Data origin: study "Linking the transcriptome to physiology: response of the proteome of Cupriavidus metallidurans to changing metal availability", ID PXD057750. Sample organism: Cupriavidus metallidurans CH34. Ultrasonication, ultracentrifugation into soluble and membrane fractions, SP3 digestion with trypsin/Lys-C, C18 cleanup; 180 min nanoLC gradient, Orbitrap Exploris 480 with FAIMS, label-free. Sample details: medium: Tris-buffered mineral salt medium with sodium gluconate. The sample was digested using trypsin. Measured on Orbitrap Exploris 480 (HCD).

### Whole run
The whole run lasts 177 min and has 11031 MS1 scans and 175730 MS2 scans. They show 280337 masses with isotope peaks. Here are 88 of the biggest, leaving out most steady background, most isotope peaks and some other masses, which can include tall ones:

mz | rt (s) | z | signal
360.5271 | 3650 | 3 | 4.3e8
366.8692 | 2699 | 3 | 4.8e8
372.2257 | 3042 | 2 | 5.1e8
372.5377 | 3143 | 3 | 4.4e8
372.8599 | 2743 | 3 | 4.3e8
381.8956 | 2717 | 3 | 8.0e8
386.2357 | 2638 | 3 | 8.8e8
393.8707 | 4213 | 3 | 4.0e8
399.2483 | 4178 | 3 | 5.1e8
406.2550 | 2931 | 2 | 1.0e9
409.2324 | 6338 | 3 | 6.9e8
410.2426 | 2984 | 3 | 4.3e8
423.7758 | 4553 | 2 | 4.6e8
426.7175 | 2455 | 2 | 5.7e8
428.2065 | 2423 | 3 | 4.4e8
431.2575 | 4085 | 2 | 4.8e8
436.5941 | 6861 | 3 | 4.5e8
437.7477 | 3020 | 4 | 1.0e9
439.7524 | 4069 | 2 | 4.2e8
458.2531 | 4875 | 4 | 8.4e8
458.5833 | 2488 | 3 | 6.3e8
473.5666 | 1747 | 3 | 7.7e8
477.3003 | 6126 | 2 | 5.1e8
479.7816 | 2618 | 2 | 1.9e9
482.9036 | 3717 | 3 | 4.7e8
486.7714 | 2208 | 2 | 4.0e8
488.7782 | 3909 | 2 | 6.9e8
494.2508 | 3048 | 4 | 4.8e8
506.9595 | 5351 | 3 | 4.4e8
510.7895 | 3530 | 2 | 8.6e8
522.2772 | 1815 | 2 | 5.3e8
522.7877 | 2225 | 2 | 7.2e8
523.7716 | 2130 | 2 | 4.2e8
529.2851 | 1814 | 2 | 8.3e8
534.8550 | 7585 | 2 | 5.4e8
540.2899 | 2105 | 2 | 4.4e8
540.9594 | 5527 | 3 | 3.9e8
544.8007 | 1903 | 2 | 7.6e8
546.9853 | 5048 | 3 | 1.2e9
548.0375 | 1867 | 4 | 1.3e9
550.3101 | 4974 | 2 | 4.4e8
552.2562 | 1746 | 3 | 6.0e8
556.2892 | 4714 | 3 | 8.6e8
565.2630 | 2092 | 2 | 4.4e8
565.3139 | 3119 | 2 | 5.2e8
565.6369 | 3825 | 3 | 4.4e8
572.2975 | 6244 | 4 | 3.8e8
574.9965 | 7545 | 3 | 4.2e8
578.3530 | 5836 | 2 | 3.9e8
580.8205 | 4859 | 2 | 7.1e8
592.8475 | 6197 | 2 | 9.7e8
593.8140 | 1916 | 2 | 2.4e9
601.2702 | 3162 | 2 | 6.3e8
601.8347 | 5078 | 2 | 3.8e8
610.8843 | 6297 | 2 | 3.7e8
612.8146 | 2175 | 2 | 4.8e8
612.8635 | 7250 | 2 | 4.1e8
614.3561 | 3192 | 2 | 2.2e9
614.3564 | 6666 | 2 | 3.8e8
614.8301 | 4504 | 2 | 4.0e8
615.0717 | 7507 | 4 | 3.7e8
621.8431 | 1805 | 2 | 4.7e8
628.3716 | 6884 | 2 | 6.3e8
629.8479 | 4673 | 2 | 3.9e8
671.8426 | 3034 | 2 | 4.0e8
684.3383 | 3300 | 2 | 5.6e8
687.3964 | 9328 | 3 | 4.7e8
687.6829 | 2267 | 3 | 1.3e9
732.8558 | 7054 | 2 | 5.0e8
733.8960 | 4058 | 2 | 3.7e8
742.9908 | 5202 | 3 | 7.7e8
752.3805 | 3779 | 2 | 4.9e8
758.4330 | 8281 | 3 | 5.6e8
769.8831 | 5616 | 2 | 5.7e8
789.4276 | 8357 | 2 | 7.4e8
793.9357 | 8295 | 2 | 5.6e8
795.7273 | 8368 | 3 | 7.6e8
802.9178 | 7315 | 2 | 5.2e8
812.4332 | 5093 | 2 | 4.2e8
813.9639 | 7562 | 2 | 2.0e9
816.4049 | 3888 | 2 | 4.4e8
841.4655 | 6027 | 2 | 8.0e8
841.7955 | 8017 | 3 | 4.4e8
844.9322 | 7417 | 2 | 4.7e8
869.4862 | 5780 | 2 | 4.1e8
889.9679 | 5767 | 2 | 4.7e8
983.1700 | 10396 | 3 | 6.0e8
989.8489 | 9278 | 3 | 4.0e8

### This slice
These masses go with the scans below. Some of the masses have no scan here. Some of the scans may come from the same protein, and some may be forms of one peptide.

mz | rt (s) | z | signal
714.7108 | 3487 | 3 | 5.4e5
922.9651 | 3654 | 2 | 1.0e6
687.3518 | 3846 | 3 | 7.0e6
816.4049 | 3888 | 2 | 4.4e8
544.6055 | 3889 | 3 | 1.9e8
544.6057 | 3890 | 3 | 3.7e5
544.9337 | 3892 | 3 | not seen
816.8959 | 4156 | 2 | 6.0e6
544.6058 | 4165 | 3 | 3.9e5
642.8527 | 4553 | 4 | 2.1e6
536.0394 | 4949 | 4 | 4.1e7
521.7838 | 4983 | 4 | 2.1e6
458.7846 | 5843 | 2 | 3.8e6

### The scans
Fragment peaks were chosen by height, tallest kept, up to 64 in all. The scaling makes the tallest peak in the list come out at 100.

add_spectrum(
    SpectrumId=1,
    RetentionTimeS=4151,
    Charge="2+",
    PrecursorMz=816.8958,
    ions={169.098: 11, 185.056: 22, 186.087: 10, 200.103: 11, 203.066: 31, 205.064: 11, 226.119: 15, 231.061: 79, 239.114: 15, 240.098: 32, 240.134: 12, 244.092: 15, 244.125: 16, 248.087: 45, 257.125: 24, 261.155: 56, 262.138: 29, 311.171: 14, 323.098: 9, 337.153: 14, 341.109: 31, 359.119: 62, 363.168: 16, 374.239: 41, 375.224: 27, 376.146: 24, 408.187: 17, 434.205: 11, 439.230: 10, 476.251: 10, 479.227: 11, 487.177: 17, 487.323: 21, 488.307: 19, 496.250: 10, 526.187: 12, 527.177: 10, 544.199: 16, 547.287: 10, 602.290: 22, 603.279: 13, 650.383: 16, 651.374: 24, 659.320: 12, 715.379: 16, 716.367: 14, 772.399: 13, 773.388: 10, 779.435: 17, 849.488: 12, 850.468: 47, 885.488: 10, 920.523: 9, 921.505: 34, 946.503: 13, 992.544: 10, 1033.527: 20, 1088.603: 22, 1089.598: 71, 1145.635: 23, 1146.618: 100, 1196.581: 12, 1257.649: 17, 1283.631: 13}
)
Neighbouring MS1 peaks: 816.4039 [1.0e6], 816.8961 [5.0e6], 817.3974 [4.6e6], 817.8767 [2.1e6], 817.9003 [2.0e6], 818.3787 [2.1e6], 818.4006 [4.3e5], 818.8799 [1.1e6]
Assigned peaks:
- 261.16: y2
- 374.24: y3
- 487.32: y4
- 650.38: y5
- 779.44: y6
- 850.47: y7
- 921.51: y8
- 992.54: y9
- 1089.60: y10
- 1146.62: y11
- 231.06: b2
- 359.12: b3
- 487.18: b4
- 544.20: b5
- 244.13: y2-NH3
- 1257.65: y12-NH3
- 341.11: b3-H2O
- 526.19: b5-H2O
- 527.18: b5-NH3
- 203.07: a2
- 169.10: internal-PA
- 186.09: internal-QG
- 226.12: internal-GPA
- 240.13: internal-PAA
- 244.09: internal-DQ
- 257.13: internal-QQ
- 311.17: internal-PAAA
- 603.28: internal-PAAAQ(+0.98)Y
Putative peptide: DDQQGPAAAQ(+0.98)YIINK
ID confidence: favoured, 65%
Not ruled out: DDQQGPAAAQYIIN(+0.98)K (outside chance, 30%)
Same sequence; the site is what is uncertain.

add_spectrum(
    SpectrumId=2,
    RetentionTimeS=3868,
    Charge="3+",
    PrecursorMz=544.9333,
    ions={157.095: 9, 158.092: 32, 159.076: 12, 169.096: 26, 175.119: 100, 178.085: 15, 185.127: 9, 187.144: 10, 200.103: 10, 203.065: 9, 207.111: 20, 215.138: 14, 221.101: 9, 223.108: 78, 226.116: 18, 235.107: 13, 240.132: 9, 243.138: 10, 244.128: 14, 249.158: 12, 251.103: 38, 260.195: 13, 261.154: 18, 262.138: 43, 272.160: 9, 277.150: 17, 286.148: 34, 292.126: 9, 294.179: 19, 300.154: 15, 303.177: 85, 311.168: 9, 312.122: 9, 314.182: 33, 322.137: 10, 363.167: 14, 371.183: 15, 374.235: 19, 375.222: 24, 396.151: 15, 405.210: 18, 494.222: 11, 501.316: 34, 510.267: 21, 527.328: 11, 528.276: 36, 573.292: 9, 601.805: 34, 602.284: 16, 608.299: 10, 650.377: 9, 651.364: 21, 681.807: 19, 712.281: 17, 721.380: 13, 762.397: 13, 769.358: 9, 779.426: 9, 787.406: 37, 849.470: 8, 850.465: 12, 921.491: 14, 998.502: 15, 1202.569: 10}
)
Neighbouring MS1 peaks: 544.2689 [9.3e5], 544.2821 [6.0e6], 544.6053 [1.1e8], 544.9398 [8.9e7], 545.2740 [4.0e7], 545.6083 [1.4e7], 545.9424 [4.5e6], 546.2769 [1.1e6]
Assigned peaks:
- 262.14: y2
- 375.22: y3
- 651.36: y5
- 779.43: y6
- 850.47: y7
- 921.49: y8
- 712.28: b7
- 244.13: y2-H2O
- 762.40: y6-NH3
- 203.07: a2
Putative peptide: DDQQGPAAAQYIIN(+0.98)K
ID confidence: favoured, 80%
Not ruled out: none of these (outside chance, 20%)

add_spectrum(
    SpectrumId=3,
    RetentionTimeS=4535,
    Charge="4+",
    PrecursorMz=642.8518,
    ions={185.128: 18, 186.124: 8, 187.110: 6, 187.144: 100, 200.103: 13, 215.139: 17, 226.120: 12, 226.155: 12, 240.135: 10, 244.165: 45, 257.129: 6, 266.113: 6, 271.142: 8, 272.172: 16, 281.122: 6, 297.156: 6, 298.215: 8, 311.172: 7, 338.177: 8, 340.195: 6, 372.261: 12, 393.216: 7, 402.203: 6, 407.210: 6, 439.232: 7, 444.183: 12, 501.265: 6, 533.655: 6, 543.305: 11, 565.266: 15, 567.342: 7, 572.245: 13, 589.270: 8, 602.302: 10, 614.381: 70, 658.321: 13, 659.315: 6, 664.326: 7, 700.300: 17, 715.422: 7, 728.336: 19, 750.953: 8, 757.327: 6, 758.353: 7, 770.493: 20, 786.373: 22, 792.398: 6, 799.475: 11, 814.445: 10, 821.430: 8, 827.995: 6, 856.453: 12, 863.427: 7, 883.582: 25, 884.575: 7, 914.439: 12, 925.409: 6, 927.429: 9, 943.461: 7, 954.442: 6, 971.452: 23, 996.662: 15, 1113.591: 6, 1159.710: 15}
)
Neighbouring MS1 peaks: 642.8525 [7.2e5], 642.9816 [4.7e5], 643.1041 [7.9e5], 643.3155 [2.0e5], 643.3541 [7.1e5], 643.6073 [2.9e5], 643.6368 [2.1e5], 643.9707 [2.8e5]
Assigned peaks:
- 244.17: y2
- 372.26: y3
- 770.49: y6
- 883.58: y7
- 996.66: y8
- 1159.71: y9
- 715.42: y12^2+
- 750.95: y13^2+
- 799.48: y14^2+
- 828.00: y15^2+
- 215.14: b2
- 658.32: b6
- 786.37: b7
- 914.44: b8
- 971.45: b9
- 226.16: y2-H2O
- 954.44: b9-NH3
- 187.14: a2
- 943.46: a9
- 200.10: internal-AQ
- 226.12: internal-GPA
- 240.14: internal-PAA
- 271.14: internal-AAQ
- 297.16: internal-GPAA
- 311.17: internal-PAAA
- 439.23: internal-PAAAQ
- 444.18: internal-GRDD
Putative peptide: TIGRDDQQGPAAAQYIINK(+57.02)VKPK
ID confidence: favoured, 65%
Not ruled out: TIGRDDQQGPAAAQYIINKVK(+57.02)PK (outside chance, 5%); none of these (outside chance, 30%)
Same sequence; the site is what is uncertain.

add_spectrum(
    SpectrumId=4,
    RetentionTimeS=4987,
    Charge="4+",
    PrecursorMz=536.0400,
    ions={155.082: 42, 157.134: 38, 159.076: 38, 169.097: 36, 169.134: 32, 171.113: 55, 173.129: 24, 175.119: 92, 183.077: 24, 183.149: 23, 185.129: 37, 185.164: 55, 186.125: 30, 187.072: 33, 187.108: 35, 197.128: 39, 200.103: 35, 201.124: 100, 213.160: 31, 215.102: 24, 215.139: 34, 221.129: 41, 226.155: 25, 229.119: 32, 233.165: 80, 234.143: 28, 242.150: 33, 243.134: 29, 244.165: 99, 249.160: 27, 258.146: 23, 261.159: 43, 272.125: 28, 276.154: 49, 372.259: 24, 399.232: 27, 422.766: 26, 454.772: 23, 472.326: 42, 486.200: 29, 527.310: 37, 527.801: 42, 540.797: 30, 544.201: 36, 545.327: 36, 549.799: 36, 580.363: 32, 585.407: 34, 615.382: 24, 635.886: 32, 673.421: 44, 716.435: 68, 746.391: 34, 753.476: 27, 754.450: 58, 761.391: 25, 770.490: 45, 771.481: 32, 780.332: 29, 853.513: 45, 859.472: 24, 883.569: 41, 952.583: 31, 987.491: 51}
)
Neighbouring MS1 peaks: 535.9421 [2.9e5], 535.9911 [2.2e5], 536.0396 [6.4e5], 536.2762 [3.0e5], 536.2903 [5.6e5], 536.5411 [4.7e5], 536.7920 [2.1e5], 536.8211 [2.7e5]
Assigned peaks:
- 244.17: y2
- 372.26: y3
- 770.49: y6
- 883.57: y7
- 580.36: y9^2+
- 544.20: b5
- 226.16: y2-H2O
- 635.89: y10-NH3^2+
Putative peptide: DDQQGPAAAQYIINK(+57.02)VKPK
ID confidence: outside chance, 35%
Not ruled out: none of these (favoured, 65%)

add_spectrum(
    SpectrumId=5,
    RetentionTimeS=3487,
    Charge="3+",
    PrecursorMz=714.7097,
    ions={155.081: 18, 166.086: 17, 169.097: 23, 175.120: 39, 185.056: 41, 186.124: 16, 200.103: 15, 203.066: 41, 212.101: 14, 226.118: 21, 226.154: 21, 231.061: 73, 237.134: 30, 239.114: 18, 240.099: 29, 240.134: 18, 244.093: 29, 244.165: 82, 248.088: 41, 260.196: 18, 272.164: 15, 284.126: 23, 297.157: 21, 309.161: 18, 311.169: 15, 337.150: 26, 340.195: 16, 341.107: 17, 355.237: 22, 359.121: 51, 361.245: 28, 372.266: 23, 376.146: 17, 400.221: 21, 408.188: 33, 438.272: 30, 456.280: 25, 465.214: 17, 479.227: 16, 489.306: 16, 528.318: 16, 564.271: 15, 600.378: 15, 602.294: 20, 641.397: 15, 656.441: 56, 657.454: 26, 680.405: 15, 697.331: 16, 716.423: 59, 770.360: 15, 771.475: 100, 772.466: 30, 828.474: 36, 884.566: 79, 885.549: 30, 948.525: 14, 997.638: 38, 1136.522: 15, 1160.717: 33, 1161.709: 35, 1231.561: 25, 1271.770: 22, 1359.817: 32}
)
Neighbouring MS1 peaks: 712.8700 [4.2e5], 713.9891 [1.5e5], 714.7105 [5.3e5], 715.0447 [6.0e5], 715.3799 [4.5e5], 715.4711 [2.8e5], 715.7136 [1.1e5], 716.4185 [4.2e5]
Assigned peaks:
- 244.17: y2
- 372.27: y3
- 771.48: y6
- 884.57: y7
- 997.64: y8
- 1160.72: y9
- 1359.82: y11
- 680.41: y11^2+
- 828.47: y15^2+
- 231.06: b2
- 359.12: b3
- 226.15: y2-H2O
- 355.24: y3-NH3
- 341.11: b3-H2O
- 203.07: a2
- 226.12: internal-GPA
- 240.13: internal-PAA
- 297.16: internal-GPAA
- 400.22: internal-NK(+58.01)V
- 528.32: internal-NK(+58.01)VK
- 602.29: internal-PAAAQY
Putative peptide: DDQQGPAAAQYIINK(+58.01)VKPK
ID confidence: uncertain, 60%
Not ruled out: DDQQGPAAAQYIINKVK(+58.01)PK (outside chance, 10%); none of these (outside chance, 30%)
Same sequence; the site is what is uncertain.

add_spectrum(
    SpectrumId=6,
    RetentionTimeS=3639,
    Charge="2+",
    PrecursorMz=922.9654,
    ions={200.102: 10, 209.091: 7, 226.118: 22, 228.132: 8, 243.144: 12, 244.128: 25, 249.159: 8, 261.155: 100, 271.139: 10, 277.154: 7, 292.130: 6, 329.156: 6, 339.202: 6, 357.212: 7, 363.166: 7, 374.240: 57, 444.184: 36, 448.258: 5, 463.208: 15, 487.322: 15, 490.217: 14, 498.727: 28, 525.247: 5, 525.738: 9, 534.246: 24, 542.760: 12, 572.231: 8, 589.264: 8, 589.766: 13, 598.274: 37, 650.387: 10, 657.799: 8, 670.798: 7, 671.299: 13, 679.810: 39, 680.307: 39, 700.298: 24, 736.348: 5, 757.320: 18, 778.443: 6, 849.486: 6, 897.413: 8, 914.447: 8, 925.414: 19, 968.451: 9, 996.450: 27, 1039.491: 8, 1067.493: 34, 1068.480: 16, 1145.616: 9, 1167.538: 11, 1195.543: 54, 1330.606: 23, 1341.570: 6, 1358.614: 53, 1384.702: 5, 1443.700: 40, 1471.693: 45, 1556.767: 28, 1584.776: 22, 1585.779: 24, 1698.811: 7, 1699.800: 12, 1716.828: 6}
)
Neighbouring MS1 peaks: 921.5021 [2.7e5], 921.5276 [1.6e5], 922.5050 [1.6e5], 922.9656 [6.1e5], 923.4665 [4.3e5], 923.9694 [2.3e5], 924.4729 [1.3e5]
Assigned peaks:
- 261.16: y2
- 374.24: y3
- 487.32: y4
- 650.39: y5
- 778.44: y6
- 849.49: y7
- 1145.62: y11
- 329.16: b3
- 444.18: b4
- 700.30: b6
- 757.32: b7
- 925.41: b9
- 463.21: b9^2+
- 996.45: b10
- 498.73: b10^2+
- 1067.49: b11
- 534.25: b11^2+
- 1195.54: b12
- 598.27: b12^2+
- 1358.61: b13
- 679.81: b13^2+
- 1471.69: b14
- 736.35: b14^2+
- 1584.78: b15
- 1698.81: b16
- 243.14: y2-H2O
- 244.13: y2-NH3
- 357.21: y3-NH3
- 490.22: b10-NH3^2+
- 525.25: b11-H2O^2+
- 525.74: b11-NH3^2+
- 589.26: b12-H2O^2+
- 589.77: b12-NH3^2+
- 1341.57: b13-NH3
- 670.80: b13-H2O^2+
- 671.30: b13-NH3^2+
- 897.41: a9
- 968.45: a10
- 1039.49: a11
- 1330.61: a13
- 1443.70: a14
- 914.45: p-NH3^2+
- 200.10: internal-AQ
- 226.12: internal-GPA
- 228.13: internal-IN
- 249.16: internal-YI-CO
- 271.14: internal-AAQ
- 277.15: internal-YI
- 292.13: internal-QY
- 363.17: internal-AQY
- 680.31: b13^2+ isotope
- 1585.78: b15 isotope
Putative peptide: GRDDQQGPAAAQYIINK
ID confidence: secure, 99%
Not ruled out: none found

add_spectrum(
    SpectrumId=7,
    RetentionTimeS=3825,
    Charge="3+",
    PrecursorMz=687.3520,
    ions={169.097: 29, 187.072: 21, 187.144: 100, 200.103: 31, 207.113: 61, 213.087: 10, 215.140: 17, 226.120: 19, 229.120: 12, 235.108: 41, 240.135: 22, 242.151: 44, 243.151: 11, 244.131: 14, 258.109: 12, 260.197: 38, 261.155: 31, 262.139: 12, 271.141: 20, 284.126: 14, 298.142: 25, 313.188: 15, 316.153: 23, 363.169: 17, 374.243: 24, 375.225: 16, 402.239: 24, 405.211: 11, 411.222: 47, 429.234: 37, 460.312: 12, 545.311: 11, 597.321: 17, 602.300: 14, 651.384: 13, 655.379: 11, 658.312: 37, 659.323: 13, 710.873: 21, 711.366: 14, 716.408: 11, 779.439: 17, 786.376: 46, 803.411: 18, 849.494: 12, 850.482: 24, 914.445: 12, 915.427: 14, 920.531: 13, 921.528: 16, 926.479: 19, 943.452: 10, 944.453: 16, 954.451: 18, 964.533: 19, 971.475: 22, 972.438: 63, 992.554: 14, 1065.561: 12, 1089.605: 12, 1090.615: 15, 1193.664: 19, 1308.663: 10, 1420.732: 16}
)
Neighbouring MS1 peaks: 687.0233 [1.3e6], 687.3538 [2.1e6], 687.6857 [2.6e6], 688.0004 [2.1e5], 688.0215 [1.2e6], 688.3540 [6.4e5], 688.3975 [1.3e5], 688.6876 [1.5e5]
Assigned peaks:
- 262.14: y2
- 375.23: y3
- 651.38: y5
- 779.44: y6
- 850.48: y7
- 921.53: y8
- 992.55: y9
- 1089.61: y10
- 545.31: y10^2+
- 215.14: b2
- 658.31: b6
- 786.38: b7
- 914.45: b8
- 244.13: y2-H2O
- 971.48: y18-NH3^2+
- 954.45: b9-NH3
- 187.14: a2
- 226.12: internal-GPA
- 240.14: internal-PAA
- 271.14: internal-AAQ
- 363.17: internal-AQY
- 602.30: internal-PAAAQY
- 1090.62: y10 isotope
Putative peptide: TIGRDDQQGPAAAQYIIN(+0.98)K
ID confidence: uncertain, 60%
Not ruled out: TIGRDDQQGPAAAQ(+0.98)YIINK (outside chance, 15%); none of these (outside chance, 25%)
Same sequence; the site is what is uncertain.

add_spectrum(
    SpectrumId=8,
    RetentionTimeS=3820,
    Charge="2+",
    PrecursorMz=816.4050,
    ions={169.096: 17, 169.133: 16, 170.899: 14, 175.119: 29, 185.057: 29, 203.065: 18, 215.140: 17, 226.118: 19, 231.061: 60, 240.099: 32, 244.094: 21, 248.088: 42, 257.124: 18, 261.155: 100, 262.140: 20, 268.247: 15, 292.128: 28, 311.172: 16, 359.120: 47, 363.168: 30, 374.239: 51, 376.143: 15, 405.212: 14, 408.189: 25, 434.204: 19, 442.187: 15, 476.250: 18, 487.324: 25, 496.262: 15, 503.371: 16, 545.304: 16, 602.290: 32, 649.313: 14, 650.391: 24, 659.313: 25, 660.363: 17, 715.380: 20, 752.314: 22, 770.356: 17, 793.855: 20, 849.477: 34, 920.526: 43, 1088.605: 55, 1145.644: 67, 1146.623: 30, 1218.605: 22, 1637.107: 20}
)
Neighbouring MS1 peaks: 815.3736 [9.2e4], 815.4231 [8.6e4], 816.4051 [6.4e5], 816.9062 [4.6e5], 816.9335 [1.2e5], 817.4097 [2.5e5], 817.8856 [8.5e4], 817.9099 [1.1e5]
Against scan 6, the neutral mass is about 213.12 Da lighter. Shared peaks include that scan's y2, y3, y4, y5 and y7. Shifted by that mass: that scan's b4 to 231.06 (b2 here).
Assigned peaks:
- 261.16: y2
- 374.24: y3
- 487.32: y4
- 650.39: y5
- 849.48: y7
- 920.53: y8
- 1088.61: y10
- 1145.64: y11
- 231.06: b2
- 359.12: b3
- 203.07: a2
- 169.10: internal-PA
- 226.12: internal-GPA
- 244.09: internal-DQ
- 257.12: internal-QQ
- 292.13: internal-QY
- 311.17: internal-PAAA
- 363.17: internal-AQY
- 405.21: internal-QYI
- 434.20: internal-AAQY
- 476.25: internal-AQYI
- 602.29: internal-PAAAQY
Putative peptide: DDQQGPAAAQYIINK
ID confidence: secure, 99%
Not ruled out: none found

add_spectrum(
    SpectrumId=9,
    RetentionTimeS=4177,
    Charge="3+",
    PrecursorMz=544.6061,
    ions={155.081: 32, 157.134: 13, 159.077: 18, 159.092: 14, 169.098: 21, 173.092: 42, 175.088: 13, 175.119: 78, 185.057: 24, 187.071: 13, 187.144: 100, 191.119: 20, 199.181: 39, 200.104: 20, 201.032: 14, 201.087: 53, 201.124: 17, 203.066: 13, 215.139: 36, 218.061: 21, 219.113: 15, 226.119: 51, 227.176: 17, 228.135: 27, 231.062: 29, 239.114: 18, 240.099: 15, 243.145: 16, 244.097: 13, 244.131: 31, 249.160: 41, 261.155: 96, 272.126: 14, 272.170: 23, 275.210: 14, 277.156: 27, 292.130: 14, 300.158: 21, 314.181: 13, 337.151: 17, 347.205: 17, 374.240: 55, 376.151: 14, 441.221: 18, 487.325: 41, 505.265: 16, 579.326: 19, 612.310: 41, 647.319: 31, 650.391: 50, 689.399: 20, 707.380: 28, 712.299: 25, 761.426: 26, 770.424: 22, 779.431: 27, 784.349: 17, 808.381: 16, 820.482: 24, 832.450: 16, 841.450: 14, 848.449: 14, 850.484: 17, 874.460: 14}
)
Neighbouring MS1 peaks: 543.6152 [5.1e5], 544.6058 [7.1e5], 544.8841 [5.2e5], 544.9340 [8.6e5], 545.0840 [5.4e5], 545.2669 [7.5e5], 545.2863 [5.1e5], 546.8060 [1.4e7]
Same neutral mass as scan 8, at another charge, but 6 min later. The peaks in common include scan 8's b2, y2, y3, y4 and y5.
Assigned peaks:
- 261.16: y2
- 374.24: y3
- 487.33: y4
- 650.39: y5
- 231.06: b2
- 712.30: b7
- 243.15: y2-H2O
- 244.13: y2-NH3
- 761.43: y6-NH3
- 832.45: y7-NH3
- 203.07: a2
- 226.12: internal-GPA
Putative peptide: DDQQGPAAAQYIINK
ID confidence: probable, 90%
Not ruled out: none found

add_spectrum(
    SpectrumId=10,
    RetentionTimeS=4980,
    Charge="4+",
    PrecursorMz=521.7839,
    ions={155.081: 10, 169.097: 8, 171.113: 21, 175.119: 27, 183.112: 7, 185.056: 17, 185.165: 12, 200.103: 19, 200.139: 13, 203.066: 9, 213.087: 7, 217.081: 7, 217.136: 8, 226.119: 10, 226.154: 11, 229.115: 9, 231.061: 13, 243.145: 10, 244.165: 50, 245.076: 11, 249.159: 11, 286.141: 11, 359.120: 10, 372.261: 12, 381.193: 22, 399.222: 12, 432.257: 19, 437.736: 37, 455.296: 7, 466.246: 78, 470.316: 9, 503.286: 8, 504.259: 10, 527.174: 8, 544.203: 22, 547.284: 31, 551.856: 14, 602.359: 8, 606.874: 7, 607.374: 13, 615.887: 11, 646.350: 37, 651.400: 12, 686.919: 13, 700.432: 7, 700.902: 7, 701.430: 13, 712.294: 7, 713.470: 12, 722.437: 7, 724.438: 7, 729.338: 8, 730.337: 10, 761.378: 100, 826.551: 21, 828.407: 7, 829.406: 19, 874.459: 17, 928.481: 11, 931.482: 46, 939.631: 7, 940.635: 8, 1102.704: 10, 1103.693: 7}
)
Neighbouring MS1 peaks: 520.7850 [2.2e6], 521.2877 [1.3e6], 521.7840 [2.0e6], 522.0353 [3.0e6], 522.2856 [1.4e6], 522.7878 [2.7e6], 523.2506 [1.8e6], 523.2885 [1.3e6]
Compared with scan 9, this peptide measures about 452.31 Da heavier. Shared peaks include that scan's b2 and b7. Shifted by that mass: scan 9's y2 to 713.47 (y6 here), y3 to 826.55 (y7 here), y4 to 939.63 (y8 here), y5 to 1102.70 (y9 here).
Assigned peaks:
- 244.17: y2
- 372.26: y3
- 713.47: y6
- 826.55: y7
- 939.63: y8
- 470.32: y8^2+
- 1102.70: y9
- 551.86: y9^2+
- 615.89: y10^2+
- 651.40: y11^2+
- 686.92: y12^2+
- 722.44: y13^2+
- 432.26: y16^4+
- 231.06: b2
- 359.12: b3
- 544.20: b5
- 712.29: b7
- 226.15: y2-H2O
- 607.37: y10-NH3^2+
- 527.17: b5-NH3
- 203.07: a2
- 226.12: internal-GPA
- 455.30: internal-INKV
- 940.64: y8 isotope
Putative peptide: DDQQGPAAAQYIINKVKPK
ID confidence: secure, 99%
Not ruled out: none found

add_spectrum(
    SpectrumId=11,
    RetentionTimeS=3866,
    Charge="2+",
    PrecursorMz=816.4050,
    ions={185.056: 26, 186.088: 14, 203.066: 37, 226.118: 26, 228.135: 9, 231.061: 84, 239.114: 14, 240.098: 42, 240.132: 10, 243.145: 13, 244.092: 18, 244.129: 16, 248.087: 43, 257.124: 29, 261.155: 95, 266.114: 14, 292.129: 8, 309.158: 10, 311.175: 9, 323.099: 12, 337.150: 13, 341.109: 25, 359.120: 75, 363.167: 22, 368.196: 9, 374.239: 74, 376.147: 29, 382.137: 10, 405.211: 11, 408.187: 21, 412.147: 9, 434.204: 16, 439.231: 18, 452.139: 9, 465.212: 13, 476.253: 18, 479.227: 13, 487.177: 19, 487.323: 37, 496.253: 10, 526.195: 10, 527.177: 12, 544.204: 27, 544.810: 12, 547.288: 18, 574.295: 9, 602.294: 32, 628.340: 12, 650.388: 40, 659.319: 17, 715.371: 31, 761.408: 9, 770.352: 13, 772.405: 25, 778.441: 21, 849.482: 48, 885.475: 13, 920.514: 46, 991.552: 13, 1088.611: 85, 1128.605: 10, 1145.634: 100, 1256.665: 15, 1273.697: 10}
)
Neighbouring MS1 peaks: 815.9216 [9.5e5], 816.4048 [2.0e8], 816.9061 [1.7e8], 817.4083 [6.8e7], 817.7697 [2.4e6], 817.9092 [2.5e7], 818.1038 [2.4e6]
Same precursor as scan 8. The peaks in common include scan 8's y2, y3, y4, y5, y7, y8, y10 and y11.
Assigned peaks:
- 261.16: y2
- 374.24: y3
- 487.32: y4
- 650.39: y5
- 778.44: y6
- 849.48: y7
- 920.51: y8
- 991.55: y9
- 1088.61: y10
- 544.81: y10^2+
- 1145.63: y11
- 1273.70: y12
- 231.06: b2
- 359.12: b3
- 487.18: b4
- 544.20: b5
- 243.15: y2-H2O
- 244.13: y2-NH3
- 761.41: y6-NH3
- 1128.61: y11-NH3
- 1256.67: y12-NH3
- 341.11: b3-H2O
- 526.20: b5-H2O
- 527.18: b5-NH3
- 203.07: a2
- 186.09: internal-QG
- 226.12: internal-GPA
- 228.14: internal-IN
- 240.13: internal-PAA
- 244.09: internal-DQ
- 257.12: internal-QQ
- 292.13: internal-QY
- 363.17: internal-AQY
- 405.21: internal-QYI
- 434.20: internal-AAQY
- 439.23: internal-PAAAQ
- 476.25: internal-AQYI
- 602.29: internal-PAAAQY
Putative peptide: DDQQGPAAAQYIINK
ID confidence: secure, 99%
Not ruled out: none found

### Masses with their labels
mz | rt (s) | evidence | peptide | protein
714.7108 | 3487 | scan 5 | DDQQGPAAAQYIINK(+58.01)VKPK (uncertain) | livK1, if the peptide is right
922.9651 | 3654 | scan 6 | GRDDQQGPAAAQYIINK | livK1
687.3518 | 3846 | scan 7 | TIGRDDQQGPAAAQYIIN(+0.98)K (uncertain) | livK1, if the peptide is right
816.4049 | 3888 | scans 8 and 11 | DDQQGPAAAQYIINK | livK1
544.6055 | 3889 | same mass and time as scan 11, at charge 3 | DDQQGPAAAQYIINK | livK1
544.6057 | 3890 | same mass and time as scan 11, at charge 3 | DDQQGPAAAQYIINK | livK1
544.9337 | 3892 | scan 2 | DDQQGPAAAQYIIN(+0.98)K (uncertain) | livK1, if the peptide is right
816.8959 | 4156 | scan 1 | DDQQGPAAAQ(+0.98)YIINK (site uncertain) | livK1
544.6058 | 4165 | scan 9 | DDQQGPAAAQYIINK | livK1
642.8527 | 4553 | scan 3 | TIGRDDQQGPAAAQYIINK(+57.02)VKPK (uncertain) | livK1, if the peptide is right
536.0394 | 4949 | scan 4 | DDQQGPAAAQYIINK(+57.02)VKPK (only a guess) | livK1, if the peptide is right
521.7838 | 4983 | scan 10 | DDQQGPAAAQYIINKVKPK | livK1
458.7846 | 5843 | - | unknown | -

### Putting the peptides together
- Scans 1, 6, 8, 9, 10 and 11: 3 peptides of Leucine/isoleucine/valine transporter subunit, periplasmic-binding component of ABC superfamily (livK1, Q1LKG9). These scans cover residues 148-168 of its 375 residues. Scans 2, 3, 4, 5 and 7 may belong here too.